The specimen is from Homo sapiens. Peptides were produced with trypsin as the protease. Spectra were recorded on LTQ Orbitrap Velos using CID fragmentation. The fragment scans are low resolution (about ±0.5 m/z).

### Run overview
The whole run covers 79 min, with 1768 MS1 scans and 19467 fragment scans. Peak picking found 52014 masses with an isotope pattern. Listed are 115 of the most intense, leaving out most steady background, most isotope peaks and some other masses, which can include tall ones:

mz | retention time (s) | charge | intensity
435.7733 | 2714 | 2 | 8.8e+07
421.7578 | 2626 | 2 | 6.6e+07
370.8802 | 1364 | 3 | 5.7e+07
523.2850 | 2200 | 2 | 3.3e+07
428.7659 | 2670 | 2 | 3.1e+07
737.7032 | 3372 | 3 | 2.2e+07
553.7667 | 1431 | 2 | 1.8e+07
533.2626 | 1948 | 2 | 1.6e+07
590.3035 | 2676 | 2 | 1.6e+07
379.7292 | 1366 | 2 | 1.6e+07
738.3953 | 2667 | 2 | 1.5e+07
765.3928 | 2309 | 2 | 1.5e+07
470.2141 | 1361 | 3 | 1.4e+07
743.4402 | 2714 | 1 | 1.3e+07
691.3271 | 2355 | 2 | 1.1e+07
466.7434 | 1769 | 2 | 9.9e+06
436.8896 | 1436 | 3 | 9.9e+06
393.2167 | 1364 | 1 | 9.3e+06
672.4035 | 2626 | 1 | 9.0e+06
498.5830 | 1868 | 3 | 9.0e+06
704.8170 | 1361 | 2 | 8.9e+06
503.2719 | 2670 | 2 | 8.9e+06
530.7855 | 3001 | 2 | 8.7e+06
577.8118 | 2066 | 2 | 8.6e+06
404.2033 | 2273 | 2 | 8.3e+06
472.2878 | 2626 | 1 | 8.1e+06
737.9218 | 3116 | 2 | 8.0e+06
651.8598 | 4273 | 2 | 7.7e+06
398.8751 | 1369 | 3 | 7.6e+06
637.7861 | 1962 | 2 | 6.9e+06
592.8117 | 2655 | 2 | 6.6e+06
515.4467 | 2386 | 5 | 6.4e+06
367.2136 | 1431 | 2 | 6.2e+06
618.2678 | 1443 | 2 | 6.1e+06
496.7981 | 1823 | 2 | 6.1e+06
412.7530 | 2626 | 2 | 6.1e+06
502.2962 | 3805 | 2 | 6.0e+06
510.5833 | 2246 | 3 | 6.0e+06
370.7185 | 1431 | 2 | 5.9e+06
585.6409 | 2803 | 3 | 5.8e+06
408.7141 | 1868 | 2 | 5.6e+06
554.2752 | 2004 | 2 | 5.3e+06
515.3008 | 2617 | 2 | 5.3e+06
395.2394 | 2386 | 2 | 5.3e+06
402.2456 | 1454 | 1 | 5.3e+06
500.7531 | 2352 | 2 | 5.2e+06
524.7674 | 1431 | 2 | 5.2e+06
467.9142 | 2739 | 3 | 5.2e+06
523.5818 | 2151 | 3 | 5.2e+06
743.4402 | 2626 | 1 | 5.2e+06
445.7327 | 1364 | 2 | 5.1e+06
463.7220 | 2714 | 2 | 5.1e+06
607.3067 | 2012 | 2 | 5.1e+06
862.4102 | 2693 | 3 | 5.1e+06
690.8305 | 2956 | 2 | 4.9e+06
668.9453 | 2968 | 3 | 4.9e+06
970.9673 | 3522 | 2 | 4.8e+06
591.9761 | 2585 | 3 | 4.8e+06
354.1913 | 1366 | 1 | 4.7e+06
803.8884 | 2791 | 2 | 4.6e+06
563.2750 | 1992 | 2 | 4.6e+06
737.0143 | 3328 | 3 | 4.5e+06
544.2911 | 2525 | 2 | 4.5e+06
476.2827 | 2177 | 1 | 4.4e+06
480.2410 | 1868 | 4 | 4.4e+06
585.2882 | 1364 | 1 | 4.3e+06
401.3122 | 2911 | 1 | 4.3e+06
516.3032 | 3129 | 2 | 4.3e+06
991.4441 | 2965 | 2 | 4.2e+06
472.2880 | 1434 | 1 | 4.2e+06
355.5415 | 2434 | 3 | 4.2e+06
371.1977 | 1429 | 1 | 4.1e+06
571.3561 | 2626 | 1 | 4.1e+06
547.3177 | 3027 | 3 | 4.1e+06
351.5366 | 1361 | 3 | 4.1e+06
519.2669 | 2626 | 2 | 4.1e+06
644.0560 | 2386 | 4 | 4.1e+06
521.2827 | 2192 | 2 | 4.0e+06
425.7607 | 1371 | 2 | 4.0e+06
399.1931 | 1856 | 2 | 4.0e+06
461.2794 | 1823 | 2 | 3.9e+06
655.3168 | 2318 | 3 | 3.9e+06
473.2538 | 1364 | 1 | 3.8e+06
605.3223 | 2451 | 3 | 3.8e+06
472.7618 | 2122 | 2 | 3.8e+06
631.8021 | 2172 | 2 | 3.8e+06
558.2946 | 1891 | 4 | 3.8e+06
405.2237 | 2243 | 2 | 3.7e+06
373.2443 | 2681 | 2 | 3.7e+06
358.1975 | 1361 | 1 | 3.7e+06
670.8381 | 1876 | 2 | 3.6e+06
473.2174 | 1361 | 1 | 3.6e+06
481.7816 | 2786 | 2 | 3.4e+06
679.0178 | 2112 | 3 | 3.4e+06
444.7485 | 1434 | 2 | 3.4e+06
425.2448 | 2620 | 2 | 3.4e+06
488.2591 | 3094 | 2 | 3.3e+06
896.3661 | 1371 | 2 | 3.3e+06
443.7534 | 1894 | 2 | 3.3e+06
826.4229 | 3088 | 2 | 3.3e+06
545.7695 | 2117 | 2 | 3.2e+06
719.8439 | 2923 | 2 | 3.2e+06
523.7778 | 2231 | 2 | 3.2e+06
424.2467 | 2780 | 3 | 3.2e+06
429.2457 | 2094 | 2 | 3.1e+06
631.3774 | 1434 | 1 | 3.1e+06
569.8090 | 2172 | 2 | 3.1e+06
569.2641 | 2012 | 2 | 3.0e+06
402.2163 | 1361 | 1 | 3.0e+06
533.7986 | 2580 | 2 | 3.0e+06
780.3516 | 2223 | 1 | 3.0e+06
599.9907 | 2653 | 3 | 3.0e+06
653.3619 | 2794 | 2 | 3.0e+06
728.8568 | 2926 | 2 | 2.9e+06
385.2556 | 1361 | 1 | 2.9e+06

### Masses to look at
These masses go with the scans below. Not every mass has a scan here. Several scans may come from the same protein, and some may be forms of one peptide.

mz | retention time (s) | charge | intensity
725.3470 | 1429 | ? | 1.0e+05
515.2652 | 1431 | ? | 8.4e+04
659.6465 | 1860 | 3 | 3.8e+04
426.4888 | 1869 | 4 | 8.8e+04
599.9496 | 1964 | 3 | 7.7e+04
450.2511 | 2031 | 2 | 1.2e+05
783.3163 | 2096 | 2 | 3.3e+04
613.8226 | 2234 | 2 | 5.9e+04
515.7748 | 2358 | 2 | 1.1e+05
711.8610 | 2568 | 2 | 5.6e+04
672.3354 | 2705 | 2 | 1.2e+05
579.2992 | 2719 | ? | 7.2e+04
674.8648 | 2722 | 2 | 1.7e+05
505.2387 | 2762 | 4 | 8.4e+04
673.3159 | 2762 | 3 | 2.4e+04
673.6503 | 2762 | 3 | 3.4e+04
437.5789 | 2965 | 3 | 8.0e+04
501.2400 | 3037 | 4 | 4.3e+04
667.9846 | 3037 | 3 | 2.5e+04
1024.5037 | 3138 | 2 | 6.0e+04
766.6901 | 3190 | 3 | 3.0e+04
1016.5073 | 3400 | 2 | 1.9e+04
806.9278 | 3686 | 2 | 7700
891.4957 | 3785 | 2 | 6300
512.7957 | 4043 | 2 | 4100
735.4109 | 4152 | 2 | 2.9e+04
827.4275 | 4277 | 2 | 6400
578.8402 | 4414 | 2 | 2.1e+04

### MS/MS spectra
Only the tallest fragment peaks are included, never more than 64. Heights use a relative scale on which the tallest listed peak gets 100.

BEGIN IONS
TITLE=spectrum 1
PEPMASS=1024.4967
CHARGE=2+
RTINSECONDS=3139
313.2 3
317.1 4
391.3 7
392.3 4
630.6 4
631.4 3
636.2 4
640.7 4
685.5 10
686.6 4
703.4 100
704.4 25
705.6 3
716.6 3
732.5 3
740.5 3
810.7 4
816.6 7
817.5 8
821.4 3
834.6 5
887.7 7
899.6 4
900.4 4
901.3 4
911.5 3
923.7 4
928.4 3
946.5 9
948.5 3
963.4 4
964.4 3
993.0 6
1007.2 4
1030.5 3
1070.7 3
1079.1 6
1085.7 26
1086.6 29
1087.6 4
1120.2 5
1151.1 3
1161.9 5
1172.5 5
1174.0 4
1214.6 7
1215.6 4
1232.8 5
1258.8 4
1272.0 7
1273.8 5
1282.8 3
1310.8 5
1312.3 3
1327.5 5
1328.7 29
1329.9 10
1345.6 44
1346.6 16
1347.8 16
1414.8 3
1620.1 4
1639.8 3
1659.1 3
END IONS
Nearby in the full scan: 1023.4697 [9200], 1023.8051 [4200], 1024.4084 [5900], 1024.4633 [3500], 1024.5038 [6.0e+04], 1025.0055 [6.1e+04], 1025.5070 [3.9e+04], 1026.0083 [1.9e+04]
Match: TNTIAM(+15.99)EGEPTAIPSQPFK
P(correct): 90%
Lower-ranked matches: n/a
Assignments: {"391.3": "y3", "703.4": "y6", "887.7": "y8", "1085.7": "y10", "317.1": "b3", "834.6": "b8", "963.4": "b9", "1232.8": "b12", "1345.6": "b13", "685.5": "y6-H2O", "817.5": "b8-NH3", "946.5": "b9-NH3", "1328.7": "b13-NH3", "1639.8": "b16-H2O", "1414.8": "a14", "704.4": "y6 isotope", "1329.9": "b13-NH3 isotope", "1346.6": "b13 isotope"}

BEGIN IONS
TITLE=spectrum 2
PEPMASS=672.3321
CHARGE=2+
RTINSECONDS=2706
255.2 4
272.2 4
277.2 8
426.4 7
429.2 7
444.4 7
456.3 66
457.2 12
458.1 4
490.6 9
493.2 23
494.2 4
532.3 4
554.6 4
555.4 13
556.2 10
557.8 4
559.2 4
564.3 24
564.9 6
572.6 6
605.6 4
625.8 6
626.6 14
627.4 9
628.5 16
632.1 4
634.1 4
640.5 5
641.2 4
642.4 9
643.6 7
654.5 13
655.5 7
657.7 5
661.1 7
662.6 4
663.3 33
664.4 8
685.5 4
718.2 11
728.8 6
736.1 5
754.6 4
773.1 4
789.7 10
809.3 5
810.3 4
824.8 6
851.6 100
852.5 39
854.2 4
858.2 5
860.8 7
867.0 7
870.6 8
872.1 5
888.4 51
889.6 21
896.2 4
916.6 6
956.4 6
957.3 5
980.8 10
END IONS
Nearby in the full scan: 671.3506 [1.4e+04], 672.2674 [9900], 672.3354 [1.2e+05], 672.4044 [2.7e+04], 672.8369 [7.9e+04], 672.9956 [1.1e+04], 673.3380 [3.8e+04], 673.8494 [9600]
Match: SEM(+15.99)EPGAAVPALR
P(correct): 99%
Lower-ranked matches: n/a
Assignments: {"456.3": "y4", "555.4": "y5", "626.6": "y6", "754.6": "y8", "851.6": "y9", "980.8": "y10", "564.3": "y11^2+", "493.2": "b4", "718.2": "b7", "888.4": "b9", "663.3": "parent-H2O^2+", "457.2": "y4 isotope", "494.2": "b4 isotope", "852.5": "y9 isotope", "889.6": "b9 isotope"}

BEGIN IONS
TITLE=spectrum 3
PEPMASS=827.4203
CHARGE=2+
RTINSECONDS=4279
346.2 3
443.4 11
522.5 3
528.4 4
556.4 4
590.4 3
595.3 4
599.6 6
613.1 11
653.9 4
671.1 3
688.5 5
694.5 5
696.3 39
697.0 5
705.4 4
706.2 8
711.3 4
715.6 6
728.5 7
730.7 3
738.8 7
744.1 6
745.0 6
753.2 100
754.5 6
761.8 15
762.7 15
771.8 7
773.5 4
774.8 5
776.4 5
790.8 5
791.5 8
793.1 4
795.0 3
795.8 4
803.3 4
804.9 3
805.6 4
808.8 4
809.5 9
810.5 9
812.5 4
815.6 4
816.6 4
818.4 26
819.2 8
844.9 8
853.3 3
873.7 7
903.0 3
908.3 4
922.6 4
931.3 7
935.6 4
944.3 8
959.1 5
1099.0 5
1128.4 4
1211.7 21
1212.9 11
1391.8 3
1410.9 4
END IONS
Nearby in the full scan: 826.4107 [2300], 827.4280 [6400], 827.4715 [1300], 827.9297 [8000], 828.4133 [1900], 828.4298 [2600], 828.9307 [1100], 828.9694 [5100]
Match: FPTPLGPENSGNPTLL
P(correct): 65%
Lower-ranked matches: something unlisted, probability 35%
Assignments: {"815.6": "y8", "556.4": "b5", "613.1": "b6", "595.3": "b6-H2O", "935.6": "b9-H2O", "528.4": "a5", "443.4": "y4 or b4", "1211.7": "y12 or b12", "818.4": "parent-H2O^2+"}

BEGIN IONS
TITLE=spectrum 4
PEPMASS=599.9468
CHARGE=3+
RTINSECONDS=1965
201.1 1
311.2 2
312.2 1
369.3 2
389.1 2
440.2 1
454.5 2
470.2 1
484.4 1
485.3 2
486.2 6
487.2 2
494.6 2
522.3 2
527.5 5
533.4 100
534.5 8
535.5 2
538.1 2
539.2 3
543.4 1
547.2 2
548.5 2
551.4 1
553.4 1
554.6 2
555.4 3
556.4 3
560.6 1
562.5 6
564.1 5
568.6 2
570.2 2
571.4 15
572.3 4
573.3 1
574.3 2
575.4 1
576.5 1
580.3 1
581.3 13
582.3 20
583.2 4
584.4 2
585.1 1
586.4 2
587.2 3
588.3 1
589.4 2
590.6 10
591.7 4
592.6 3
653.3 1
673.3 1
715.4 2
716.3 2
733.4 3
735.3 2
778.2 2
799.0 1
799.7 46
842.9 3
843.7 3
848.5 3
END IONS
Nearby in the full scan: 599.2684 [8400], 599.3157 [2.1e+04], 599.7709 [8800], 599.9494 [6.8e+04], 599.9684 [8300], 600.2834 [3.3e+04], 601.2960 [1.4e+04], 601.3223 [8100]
Match: ISPASYNKEESEQMGK
P(correct): 70%
Lower-ranked matches: something unlisted, probability 30%
Assignments: {"533.4": "y9^2+", "590.6": "y10^2+", "799.7": "y14^2+", "842.9": "y15^2+", "733.4": "b7", "581.3": "y10-H2O^2+", "582.3": "y10-NH3^2+", "716.3": "b7-NH3"}

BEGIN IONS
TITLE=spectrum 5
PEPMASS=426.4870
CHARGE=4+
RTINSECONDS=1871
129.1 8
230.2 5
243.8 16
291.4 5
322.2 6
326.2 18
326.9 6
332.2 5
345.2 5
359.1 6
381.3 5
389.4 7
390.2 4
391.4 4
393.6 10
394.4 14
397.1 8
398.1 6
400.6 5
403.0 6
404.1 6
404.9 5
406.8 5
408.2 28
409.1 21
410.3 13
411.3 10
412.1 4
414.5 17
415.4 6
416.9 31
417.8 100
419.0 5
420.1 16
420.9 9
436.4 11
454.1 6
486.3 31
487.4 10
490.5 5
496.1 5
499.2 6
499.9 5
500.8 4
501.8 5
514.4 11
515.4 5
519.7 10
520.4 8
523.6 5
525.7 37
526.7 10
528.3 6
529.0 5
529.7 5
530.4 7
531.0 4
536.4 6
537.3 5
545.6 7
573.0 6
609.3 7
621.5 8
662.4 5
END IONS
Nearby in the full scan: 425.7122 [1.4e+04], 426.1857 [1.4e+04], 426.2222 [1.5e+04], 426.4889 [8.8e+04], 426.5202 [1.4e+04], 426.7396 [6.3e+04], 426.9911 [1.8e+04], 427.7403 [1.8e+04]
Match: KSETEKESGLKPTLR
P(correct): 98%
Lower-ranked matches: n/a
Assignments: {"389.4": "y3", "486.3": "y4", "243.8": "y4^2+", "436.4": "y8^2+", "420.1": "y11^3+", "525.7": "y14^3+", "345.2": "b3", "416.9": "b7^2+", "487.4": "y4 isotope"}

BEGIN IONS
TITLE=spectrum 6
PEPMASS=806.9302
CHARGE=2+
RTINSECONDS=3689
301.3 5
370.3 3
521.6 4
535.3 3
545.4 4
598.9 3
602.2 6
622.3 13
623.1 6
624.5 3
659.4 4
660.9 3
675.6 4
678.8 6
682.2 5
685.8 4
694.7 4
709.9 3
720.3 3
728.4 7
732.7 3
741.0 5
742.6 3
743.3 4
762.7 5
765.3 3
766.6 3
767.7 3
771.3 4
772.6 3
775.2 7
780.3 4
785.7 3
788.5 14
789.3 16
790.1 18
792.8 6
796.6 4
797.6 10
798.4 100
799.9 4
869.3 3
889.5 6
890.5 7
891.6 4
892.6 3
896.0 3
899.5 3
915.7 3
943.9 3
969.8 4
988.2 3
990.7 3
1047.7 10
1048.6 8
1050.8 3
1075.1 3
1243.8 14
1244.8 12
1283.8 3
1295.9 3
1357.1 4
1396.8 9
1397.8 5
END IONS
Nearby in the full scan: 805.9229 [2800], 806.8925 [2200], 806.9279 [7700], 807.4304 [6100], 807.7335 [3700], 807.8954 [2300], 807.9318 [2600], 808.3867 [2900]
Match: QQLPVGTTWGPFPGK
P(correct): 90%
Lower-ranked matches: n/a
Assignments: {"301.3": "y3", "545.4": "y5", "788.5": "y7", "889.5": "y8", "990.7": "y9", "1047.7": "y10", "1243.8": "y12", "622.3": "y12^2+", "370.3": "b3", "797.6": "a8", "798.4": "parent-H2O^2+", "1048.6": "y10 isotope", "1244.8": "y12 isotope"}

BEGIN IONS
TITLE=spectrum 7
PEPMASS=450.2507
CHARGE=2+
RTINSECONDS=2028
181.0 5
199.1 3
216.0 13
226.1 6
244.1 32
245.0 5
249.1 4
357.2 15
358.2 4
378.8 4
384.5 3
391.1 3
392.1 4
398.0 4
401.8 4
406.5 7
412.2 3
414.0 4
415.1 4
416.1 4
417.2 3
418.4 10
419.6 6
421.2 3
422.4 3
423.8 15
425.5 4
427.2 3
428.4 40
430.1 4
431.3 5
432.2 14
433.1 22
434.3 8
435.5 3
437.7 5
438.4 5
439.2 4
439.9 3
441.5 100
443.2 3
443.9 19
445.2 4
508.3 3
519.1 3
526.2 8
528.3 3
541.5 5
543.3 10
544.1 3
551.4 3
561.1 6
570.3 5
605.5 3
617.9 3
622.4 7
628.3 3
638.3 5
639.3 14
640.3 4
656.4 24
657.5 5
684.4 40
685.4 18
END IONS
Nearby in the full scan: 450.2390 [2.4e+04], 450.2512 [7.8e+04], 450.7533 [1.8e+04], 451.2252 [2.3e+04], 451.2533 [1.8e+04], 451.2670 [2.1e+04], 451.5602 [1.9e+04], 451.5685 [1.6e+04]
Match: SQNNVLPK
P(correct): 99%
Lower-ranked matches: n/a
Assignments: {"244.1": "y2", "357.2": "y3", "570.3": "y5", "684.4": "y6", "216.0": "b2", "543.3": "b5", "656.4": "b6", "226.1": "y2-H2O", "199.1": "b2-NH3", "427.2": "b4-NH3", "526.2": "b5-NH3", "638.3": "b6-H2O", "639.3": "b6-NH3", "441.5": "parent-H2O^2+", "358.2": "y3 isotope", "544.1": "b5 isotope", "640.3": "b6-NH3 isotope", "657.5": "b6 isotope", "685.4": "y6 isotope"}

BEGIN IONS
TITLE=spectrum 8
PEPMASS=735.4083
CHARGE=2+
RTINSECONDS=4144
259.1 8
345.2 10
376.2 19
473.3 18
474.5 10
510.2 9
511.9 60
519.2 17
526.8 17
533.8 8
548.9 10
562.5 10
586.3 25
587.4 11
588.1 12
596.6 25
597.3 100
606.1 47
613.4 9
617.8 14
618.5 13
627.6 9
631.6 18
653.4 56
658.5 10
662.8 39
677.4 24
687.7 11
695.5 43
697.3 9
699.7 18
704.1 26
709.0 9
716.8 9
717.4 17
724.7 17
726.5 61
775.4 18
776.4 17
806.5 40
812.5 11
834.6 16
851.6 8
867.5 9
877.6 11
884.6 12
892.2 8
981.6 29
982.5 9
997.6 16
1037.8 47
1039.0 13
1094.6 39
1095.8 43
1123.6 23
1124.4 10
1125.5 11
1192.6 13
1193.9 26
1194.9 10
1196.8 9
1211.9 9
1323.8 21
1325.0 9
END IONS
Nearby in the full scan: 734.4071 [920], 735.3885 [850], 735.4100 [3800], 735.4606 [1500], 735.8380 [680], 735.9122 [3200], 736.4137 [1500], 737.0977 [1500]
Match: M(+15.99)EVGPQLLLQAVR
P(correct): 99%
Lower-ranked matches: n/a
Assignments: {"345.2": "y3", "473.3": "y4", "586.3": "y5", "699.7": "y6", "812.5": "y7", "1037.8": "y9", "1094.6": "y10", "1193.9": "y11", "597.3": "y11^2+", "376.2": "b3", "658.5": "b6", "884.6": "b8", "997.6": "b9", "1125.5": "b10", "1196.8": "b11", "259.1": "b2-H2O", "867.5": "b8-NH3", "726.5": "parent-H2O^2+", "587.4": "y5 isotope", "1039.0": "y9 isotope", "1194.9": "y11 isotope"}

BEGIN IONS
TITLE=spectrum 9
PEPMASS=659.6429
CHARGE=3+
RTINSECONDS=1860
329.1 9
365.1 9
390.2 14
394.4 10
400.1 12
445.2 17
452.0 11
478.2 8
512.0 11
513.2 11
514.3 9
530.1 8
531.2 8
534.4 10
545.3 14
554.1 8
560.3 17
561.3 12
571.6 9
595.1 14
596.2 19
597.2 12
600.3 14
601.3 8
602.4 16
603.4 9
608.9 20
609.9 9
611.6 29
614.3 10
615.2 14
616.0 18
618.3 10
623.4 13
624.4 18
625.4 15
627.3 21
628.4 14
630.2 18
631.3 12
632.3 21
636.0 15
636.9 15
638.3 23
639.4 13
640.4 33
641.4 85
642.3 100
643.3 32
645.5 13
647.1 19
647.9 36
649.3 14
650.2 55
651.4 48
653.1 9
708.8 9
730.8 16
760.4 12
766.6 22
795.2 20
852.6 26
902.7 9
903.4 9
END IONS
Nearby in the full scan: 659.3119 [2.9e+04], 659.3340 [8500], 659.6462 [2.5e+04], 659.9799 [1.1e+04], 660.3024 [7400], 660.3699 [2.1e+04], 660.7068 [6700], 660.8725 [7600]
Match: GNTDKEDNAEDKVDGLQK isolated at M+1
P(correct): 99%
Lower-ranked matches: n/a
Assignments: {"445.2": "y4", "560.3": "y5", "608.9": "y11^2+", "730.8": "y13^2+", "852.6": "y15^2+", "640.4": "y17^3+", "760.4": "b7", "708.8": "b13^2+", "766.6": "b14^2+", "641.4": "y6-H2O", "627.3": "b6-H2O", "650.2": "b12-H2O^2+", "795.2": "y14^2+ or b15^2+"}

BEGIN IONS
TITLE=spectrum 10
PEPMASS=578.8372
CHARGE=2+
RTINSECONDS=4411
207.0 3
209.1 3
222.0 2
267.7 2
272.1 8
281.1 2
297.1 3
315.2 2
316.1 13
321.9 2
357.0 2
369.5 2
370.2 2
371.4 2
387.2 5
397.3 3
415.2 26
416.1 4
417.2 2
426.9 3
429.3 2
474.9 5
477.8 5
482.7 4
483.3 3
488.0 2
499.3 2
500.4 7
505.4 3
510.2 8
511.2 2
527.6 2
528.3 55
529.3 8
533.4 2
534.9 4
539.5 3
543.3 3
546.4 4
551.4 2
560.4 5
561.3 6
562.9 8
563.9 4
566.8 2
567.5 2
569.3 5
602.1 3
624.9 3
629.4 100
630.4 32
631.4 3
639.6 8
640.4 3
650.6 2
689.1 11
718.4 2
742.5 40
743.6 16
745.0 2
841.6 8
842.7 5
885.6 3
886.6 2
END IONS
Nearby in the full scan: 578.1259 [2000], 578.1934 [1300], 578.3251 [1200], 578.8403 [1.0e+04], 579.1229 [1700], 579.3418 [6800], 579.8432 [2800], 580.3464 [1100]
Match: SDLVLPFLPR
P(correct): 99%
Lower-ranked matches: n/a
Assignments: {"629.4": "y5", "742.5": "y6", "841.6": "y7", "477.8": "y8^2+", "316.1": "b3", "415.2": "b4", "528.3": "b5", "885.6": "b8", "510.2": "b5-H2O", "387.2": "a4", "416.1": "b4 isotope", "511.2": "b5-H2O isotope", "529.3": "b5 isotope", "630.4": "y5 isotope", "743.6": "y6 isotope", "842.7": "y7 isotope", "886.6": "b8 isotope"}

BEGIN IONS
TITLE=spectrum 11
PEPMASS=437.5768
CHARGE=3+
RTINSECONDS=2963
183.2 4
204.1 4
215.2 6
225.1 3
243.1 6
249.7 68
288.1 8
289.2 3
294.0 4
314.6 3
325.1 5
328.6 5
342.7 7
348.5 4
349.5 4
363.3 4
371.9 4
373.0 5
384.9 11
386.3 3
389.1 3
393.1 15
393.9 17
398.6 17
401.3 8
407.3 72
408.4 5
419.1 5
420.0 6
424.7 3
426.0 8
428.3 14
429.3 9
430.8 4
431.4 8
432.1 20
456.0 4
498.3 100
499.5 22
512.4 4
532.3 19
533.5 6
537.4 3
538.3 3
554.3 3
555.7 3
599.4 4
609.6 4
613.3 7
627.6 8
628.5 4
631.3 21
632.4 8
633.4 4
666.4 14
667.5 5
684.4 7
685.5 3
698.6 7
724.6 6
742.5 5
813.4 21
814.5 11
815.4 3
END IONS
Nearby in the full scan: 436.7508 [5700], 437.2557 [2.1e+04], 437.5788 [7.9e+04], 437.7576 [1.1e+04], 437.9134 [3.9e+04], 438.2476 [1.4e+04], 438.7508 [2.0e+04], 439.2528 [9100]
Match: FNHTLAEPILR
P(correct): 99%
Lower-ranked matches: n/a
Assignments: {"288.1": "y2", "401.3": "y3", "498.3": "y4", "249.7": "y4^2+", "613.3": "b5", "684.4": "b6", "342.7": "b6^2+", "813.4": "b7", "407.3": "b7^2+", "666.4": "b6-H2O", "499.5": "y4 isotope", "667.5": "b6-H2O isotope", "685.5": "b6 isotope", "814.5": "b7 isotope"}

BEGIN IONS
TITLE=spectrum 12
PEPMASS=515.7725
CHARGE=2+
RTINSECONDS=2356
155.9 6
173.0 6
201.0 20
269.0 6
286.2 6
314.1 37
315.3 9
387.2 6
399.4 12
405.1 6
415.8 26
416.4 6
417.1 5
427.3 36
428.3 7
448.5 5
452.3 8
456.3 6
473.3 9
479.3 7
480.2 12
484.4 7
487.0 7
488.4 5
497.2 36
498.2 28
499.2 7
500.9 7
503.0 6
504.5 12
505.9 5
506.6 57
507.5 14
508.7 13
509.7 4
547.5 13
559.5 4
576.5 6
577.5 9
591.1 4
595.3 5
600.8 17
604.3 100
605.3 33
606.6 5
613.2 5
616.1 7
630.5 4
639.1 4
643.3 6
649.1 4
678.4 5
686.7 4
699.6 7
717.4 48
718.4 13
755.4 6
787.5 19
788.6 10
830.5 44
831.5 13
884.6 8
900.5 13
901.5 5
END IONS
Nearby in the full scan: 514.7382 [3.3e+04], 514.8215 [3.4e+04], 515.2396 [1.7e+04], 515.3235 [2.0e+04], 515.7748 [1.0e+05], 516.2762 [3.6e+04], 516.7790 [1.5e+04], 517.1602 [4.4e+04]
Match: AEILGEAAEK
P(correct): 99%
Lower-ranked matches: n/a
Assignments: {"604.3": "y6", "717.4": "y7", "830.5": "y8", "415.8": "y8^2+", "480.2": "y9^2+", "201.0": "b2", "314.1": "b3", "427.3": "b4", "484.4": "b5", "755.4": "b8", "884.6": "b9", "595.3": "b6-H2O", "173.0": "a2", "286.2": "a3", "399.4": "a4", "456.3": "a5", "506.6": "parent-H2O^2+", "428.3": "b4 isotope", "605.3": "y6 isotope", "718.4": "y7 isotope", "831.5": "y8 isotope"}

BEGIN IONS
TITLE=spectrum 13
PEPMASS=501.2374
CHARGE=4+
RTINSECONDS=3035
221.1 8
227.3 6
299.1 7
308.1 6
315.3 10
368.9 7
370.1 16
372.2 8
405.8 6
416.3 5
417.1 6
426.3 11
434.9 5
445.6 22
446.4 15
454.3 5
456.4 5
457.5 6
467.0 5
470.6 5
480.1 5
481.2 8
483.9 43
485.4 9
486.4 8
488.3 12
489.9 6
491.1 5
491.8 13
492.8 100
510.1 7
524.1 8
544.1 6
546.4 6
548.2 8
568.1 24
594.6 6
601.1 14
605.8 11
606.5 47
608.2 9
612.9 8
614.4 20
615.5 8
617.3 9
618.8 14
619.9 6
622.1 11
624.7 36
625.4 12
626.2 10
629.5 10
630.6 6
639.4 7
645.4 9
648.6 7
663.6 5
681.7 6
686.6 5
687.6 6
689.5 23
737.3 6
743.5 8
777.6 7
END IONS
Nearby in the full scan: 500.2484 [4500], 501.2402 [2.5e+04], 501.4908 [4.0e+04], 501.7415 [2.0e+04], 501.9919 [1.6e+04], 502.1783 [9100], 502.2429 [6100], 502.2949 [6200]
Match: WMHGLENDEFEIEKPK
P(correct): 99%
Lower-ranked matches: n/a
Assignments: {"372.2": "y3", "614.4": "y5", "743.5": "y6", "568.1": "y9^2+", "624.7": "y10^2+", "689.5": "y11^2+", "615.5": "y5 isotope"}

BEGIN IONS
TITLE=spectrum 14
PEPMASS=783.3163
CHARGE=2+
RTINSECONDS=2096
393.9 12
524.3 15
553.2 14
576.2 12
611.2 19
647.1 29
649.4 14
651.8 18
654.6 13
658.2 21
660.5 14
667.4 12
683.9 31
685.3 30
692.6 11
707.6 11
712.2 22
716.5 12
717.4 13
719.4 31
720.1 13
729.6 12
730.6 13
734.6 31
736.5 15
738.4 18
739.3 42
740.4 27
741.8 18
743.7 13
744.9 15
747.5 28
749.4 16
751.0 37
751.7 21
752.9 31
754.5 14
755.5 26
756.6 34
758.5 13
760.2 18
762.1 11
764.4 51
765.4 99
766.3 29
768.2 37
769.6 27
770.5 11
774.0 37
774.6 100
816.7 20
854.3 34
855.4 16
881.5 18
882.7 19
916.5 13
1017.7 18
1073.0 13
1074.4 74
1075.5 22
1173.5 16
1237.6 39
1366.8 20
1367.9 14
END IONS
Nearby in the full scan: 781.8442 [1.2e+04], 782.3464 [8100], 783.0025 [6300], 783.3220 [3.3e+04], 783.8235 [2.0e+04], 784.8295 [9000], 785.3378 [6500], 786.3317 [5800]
Match: AQEYGYDQSMM(+15.99)AR
P(correct): 80%
Lower-ranked matches: AQEYGYDQSM(+15.99)MAR, probability 20%
Too few site-determining ions to place the modification firmly.
Assignments (first sequence): {"524.3": "y4", "611.2": "y5", "739.3": "y6", "854.3": "y7", "1074.4": "y9", "1237.6": "y10", "683.9": "y11^2+", "712.2": "b6", "1173.5": "b10", "774.6": "parent-H2O^2+", "855.4": "y7 isotope", "1075.5": "y9 isotope"}

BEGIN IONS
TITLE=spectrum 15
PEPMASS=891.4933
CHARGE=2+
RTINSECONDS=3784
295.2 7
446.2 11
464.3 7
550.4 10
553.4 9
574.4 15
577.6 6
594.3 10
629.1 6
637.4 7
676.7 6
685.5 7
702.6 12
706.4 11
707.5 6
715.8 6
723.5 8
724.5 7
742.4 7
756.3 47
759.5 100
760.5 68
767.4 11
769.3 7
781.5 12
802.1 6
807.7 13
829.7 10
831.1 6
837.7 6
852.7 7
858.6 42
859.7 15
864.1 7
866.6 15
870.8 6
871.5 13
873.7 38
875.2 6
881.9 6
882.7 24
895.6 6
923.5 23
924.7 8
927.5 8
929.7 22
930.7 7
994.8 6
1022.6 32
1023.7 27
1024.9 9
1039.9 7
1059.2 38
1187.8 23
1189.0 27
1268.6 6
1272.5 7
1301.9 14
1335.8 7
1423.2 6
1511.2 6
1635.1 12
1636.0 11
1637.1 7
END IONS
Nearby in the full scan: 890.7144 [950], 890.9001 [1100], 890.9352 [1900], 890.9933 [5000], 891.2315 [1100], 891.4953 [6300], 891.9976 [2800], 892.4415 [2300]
Match: GVNPLLEEAVGQQSLVK isolated at M+1
P(correct): 99%
Lower-ranked matches: n/a
Assignments: {"574.4": "y5", "702.6": "y6", "759.5": "y7", "858.6": "y8", "929.7": "y9", "1187.8": "y11", "756.3": "y14^2+", "723.5": "b7", "923.5": "b9", "1022.6": "b10", "1335.8": "b13", "1635.1": "b16", "685.5": "y6-NH3", "742.4": "y7-NH3", "464.3": "b5-NH3", "577.6": "b6-NH3", "706.4": "b7-NH3", "895.6": "a9", "594.3": "b6 or y11^2+", "859.7": "y8 isotope", "924.7": "b9 isotope", "930.7": "y9 isotope", "1636.0": "b16 isotope"}

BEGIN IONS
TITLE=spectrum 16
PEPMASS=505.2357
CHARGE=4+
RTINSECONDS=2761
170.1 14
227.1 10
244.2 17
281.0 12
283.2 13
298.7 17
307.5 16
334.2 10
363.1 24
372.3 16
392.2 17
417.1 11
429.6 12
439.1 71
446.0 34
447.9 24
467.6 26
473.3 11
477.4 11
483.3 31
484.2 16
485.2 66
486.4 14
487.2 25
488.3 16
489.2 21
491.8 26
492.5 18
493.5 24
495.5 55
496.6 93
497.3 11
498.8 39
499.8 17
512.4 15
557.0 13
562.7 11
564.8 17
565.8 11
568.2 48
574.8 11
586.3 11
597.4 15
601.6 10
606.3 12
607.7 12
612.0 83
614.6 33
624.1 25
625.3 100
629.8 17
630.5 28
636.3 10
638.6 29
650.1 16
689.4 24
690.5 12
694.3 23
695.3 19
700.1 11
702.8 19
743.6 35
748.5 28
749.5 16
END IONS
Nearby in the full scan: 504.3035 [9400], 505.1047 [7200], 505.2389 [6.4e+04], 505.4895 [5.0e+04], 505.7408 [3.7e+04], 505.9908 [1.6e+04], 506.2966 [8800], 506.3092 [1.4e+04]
Compared with scan 13, the neutral mass is about 15.99 Da heavier. Shared peaks include that scan's y3, y5, y6, y9^2+ and y11^2+.
Match: WM(+15.99)HGLENDEFEIEKPK
P(correct): 99%
Lower-ranked matches: n/a
Assignments: {"244.2": "y2", "372.3": "y3", "614.6": "y5", "743.6": "y6", "446.0": "y7^2+", "568.2": "y9^2+", "625.3": "y10^2+", "689.4": "y11^2+", "334.2": "b2", "564.8": "b9^2+", "638.6": "b10^2+", "702.8": "b11^2+"}

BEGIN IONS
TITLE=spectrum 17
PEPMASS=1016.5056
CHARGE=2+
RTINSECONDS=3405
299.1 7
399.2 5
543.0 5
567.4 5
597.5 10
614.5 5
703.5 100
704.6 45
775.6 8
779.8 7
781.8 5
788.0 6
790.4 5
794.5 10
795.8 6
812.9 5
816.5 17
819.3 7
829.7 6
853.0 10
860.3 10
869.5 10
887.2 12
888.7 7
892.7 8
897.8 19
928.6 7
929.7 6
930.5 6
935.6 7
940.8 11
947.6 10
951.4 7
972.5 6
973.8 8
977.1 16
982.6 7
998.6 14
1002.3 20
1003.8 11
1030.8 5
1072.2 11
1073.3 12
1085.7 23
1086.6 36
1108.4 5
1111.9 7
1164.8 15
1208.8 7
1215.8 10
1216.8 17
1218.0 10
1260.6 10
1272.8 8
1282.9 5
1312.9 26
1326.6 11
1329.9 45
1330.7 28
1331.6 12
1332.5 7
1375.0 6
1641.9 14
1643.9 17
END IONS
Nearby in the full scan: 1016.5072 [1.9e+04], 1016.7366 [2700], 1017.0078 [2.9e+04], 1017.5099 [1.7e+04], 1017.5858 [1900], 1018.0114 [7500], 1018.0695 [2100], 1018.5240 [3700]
Relative to scan 1, the neutral mass is about 15.98 Da lighter. Recurring here: scan 1's y6 and y10. Moved by the same mass: that scan's b9 to 947.6, b12 to 1216.8, b13 to 1329.9.
Match: TNTIAMEGEPTAIPSQPFK
P(correct): 90%
Lower-ranked matches: n/a
Assignments: {"703.5": "y6", "816.5": "y7", "1085.7": "y10", "947.6": "b9", "1216.8": "b12", "1329.9": "b13", "1641.9": "b16", "869.5": "y8-H2O", "299.1": "b3-H2O", "614.5": "b6-H2O", "930.5": "b9-NH3", "790.4": "a8", "704.6": "y6 isotope"}

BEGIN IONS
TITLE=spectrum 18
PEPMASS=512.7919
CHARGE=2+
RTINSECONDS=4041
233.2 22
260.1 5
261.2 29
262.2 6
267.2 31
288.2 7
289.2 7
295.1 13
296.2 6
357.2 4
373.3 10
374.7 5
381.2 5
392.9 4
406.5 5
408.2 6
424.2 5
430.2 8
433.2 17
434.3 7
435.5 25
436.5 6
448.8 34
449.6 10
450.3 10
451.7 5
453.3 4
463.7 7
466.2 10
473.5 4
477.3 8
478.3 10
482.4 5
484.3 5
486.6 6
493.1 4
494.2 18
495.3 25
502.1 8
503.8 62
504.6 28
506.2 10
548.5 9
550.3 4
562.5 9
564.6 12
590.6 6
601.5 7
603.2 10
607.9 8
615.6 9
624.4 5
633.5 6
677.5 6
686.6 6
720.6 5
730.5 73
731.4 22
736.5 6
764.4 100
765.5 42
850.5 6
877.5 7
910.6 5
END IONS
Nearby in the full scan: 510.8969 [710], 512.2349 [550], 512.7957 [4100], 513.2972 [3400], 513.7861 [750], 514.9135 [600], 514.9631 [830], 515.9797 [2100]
Match: FLSEIFLR
P(correct): 99%
Lower-ranked matches: n/a
Assignments: {"288.2": "y2", "435.5": "y3", "548.5": "y4", "677.5": "y5", "764.4": "y6", "877.5": "y7", "261.2": "b2", "477.3": "b4", "850.5": "b7", "233.2": "a2", "503.8": "parent-H2O^2+", "436.5": "y3 isotope", "765.5": "y6 isotope"}

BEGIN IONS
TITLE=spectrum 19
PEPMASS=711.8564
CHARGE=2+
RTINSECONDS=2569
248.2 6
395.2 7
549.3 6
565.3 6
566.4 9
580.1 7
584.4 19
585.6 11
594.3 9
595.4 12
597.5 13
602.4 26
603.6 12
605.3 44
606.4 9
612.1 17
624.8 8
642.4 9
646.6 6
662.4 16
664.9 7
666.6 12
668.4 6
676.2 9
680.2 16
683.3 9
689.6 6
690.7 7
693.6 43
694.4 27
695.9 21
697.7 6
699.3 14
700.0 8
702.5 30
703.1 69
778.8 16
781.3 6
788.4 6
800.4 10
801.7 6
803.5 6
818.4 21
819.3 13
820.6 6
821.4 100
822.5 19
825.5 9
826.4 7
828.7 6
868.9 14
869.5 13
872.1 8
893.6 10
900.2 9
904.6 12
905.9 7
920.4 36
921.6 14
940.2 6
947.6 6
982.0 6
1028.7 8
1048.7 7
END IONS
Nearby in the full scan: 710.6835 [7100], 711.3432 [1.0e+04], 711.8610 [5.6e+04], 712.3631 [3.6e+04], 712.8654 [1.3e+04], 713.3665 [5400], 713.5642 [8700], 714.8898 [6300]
Match: SLSSQVDTPIM(+15.99)TK
P(correct): 99%
Lower-ranked matches: n/a
Assignments: {"248.2": "y2", "395.2": "y3", "605.3": "y5", "821.4": "y7", "920.4": "y8", "1048.7": "y9", "612.1": "y11^2+", "668.4": "y12^2+", "602.4": "b6", "818.4": "b8", "699.3": "b7-H2O", "800.4": "b8-H2O", "703.1": "parent-H2O^2+", "603.6": "b6 isotope", "606.4": "y5 isotope", "819.3": "b8 isotope", "822.5": "y7 isotope", "921.6": "y8 isotope"}

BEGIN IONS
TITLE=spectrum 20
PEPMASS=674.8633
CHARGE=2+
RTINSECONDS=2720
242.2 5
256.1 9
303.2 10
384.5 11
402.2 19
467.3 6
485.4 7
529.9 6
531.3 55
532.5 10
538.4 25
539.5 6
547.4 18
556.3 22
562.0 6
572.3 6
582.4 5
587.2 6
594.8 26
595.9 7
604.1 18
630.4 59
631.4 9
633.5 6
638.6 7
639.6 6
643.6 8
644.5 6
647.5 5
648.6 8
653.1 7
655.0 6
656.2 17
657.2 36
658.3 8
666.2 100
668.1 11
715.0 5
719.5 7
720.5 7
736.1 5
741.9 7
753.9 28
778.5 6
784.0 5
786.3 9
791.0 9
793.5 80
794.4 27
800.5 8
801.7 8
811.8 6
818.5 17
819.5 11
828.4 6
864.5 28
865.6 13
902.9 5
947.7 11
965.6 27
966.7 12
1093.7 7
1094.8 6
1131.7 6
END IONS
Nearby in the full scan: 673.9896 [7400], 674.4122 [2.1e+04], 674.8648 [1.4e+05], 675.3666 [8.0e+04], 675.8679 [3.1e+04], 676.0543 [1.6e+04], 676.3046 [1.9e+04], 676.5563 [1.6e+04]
Match: AALQTAYVEVQR
P(correct): 99%
Lower-ranked matches: n/a
Assignments: {"303.2": "y2", "402.2": "y3", "531.3": "y4", "630.4": "y5", "793.5": "y6", "864.5": "y7", "965.6": "y8", "547.4": "y9^2+", "604.1": "y10^2+", "256.1": "b3", "485.4": "b5", "556.3": "b6", "719.5": "b7", "818.5": "b8", "467.3": "b5-H2O", "538.4": "b6-H2O", "800.5": "b8-H2O", "666.2": "parent-H2O^2+", "532.5": "y4 isotope", "539.5": "b6-H2O isotope", "631.4": "y5 isotope", "794.4": "y6 isotope", "819.5": "b8 isotope", "865.6": "y7 isotope", "966.7": "y8 isotope"}

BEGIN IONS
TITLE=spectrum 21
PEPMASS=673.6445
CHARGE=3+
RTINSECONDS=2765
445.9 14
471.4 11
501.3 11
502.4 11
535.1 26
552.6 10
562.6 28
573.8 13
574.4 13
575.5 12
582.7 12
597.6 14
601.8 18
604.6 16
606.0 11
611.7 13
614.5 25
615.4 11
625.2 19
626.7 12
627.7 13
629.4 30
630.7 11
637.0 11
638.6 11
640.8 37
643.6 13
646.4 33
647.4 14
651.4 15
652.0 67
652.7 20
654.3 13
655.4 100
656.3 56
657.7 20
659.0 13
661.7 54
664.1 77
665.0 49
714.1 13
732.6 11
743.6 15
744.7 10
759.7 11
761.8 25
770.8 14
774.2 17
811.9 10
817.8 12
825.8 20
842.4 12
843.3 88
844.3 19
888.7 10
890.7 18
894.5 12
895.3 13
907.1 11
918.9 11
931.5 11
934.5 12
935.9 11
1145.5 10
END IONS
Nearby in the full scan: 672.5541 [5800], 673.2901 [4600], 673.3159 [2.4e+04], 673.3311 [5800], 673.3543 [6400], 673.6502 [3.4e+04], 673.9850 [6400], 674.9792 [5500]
Match: WM(+15.99)HGLENDEFEIEKPK isolated at M+1
P(correct): 65%
Lower-ranked matches: WM(+15.99)HGLEN(+0.98)DEFEIEKPK, probability 35%
Deamidation and a 13C precursor both add about 1 Da.
Assignments (first sequence): {"501.3": "y4", "614.5": "y5", "743.6": "y6", "890.7": "y7", "625.2": "y10^2+", "843.3": "y14^2+", "471.4": "b3", "638.6": "b10^2+", "759.7": "b12^2+", "615.4": "y5 isotope"}

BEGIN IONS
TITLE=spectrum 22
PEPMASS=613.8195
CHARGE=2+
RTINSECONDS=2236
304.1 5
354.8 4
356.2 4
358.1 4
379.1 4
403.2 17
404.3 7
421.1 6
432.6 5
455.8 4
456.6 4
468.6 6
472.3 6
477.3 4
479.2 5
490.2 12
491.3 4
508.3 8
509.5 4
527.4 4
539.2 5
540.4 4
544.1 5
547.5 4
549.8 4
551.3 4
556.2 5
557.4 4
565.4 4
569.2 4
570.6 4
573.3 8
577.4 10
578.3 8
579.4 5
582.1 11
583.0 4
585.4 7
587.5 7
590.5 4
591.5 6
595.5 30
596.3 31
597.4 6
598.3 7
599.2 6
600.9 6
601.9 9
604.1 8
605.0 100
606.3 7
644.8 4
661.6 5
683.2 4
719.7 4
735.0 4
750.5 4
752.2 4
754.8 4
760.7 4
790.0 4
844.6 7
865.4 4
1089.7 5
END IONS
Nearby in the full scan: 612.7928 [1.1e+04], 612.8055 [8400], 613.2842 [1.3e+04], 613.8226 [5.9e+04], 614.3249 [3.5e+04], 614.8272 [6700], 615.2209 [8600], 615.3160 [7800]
Match: HSEIVGLESQK
P(correct): 99%
Lower-ranked matches: n/a
Assignments: {"604.1": "y5", "1089.7": "y10", "865.4": "b8", "605.0": "parent-H2O^2+"}

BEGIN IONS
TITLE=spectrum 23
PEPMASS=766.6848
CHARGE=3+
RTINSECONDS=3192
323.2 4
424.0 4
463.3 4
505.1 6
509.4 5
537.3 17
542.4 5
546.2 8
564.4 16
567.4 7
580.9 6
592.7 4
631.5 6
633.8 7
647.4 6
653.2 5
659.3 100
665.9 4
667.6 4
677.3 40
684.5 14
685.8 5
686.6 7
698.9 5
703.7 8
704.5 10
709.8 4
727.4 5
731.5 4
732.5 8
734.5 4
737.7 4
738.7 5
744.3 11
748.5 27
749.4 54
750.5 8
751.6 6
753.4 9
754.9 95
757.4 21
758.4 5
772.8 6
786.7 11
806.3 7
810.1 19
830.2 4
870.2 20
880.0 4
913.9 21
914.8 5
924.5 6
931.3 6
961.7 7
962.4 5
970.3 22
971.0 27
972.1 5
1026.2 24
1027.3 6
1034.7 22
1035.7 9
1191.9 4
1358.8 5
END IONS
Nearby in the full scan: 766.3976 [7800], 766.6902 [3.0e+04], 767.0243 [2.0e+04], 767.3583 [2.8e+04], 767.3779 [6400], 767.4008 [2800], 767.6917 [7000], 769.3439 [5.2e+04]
Match: none found

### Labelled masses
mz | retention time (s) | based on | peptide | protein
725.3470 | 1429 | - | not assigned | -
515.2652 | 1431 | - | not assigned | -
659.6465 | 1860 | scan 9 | GNTDKEDNAEDKVDGLQK isolated at M+1 | CHD6
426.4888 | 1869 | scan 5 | KSETEKESGLKPTLR | ZNF106
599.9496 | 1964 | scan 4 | ISPASYNKEESEQMGK (uncertain) | SETX, if the peptide is right
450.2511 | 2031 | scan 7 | SQNNVLPK | SETX
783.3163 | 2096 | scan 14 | AQEYGYDQSMM(+15.99)AR (site uncertain) | SETX
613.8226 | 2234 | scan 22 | HSEIVGLESQK | CHD6
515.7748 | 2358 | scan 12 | AEILGEAAEK | CHD6
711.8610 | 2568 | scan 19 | SLSSQVDTPIM(+15.99)TK | ETAA1
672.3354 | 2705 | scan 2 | SEM(+15.99)EPGAAVPALR | SLX4
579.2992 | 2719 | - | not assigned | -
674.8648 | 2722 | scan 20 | AALQTAYVEVQR | ZNF106
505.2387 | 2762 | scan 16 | WM(+15.99)HGLENDEFEIEKPK | CHD6
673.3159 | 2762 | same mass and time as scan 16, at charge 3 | WM(+15.99)HGLENDEFEIEKPK | CHD6
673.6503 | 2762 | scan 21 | WM(+15.99)HGLENDEFEIEKPK isolated at M+1 (uncertain) | CHD6
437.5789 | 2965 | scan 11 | FNHTLAEPILR | CHD6
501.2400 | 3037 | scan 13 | WMHGLENDEFEIEKPK | CHD6
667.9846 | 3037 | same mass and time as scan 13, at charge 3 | WMHGLENDEFEIEKPK | CHD6
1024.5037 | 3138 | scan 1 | TNTIAM(+15.99)EGEPTAIPSQPFK | CHD6
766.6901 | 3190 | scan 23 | not assigned | -
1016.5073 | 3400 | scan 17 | TNTIAMEGEPTAIPSQPFK | CHD6
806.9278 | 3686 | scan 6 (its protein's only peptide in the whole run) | QQLPVGTTWGPFPGK | ZFPM2 (rests on one peptide)
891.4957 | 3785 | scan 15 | GVNPLLEEAVGQQSLVK isolated at M+1 | ETAA1
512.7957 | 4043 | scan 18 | FLSEIFLR | CHD6
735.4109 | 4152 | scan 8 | M(+15.99)EVGPQLLLQAVR | SLX4
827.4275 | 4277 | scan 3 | FPTPLGPENSGNPTLL (uncertain) | PPP1R15B, if the peptide is right
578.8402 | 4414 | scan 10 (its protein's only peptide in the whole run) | SDLVLPFLPR | MLH3 (rests on one peptide)

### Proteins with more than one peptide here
- Scans 1, 9, 11, 12, 13, 16, 17, 18, 21 and 22: 7 peptides of Chromodomain-helicase-DNA-binding protein 6 (CHD6, Q8TD26). These scans cover residues 499-506, 1241-1250, 1337-1354, 1946-1961, 1972-1990, 2425-2435 and 2644-2654 of its 2715 residues.
- Scans 2 and 8: 2 peptides of Structure-specific endonuclease subunit SLX4 (SLX4, Q8IY92). These scans cover residues 360-372 and 430-442 of its 1834 residues.
- Scans 5 and 20: 2 peptides of Zinc finger protein 106 (ZNF106, Q9H2Y7). These scans cover residues 765-779 and 1079-1090 of its 1883 residues.
- Scans 7 and 14: 2 peptides of Probable helicase senataxin (SETX, Q7Z333). These scans cover residues 858-865 and 2220-2232 of its 2677 residues. Scan 4 may belong here too.
- Scans 15 and 19: 2 peptides of Ewing's tumor-associated antigen 1 (ETAA1, Q9NY74). These scans cover residues 342-354 and 858-874 of its 926 residues.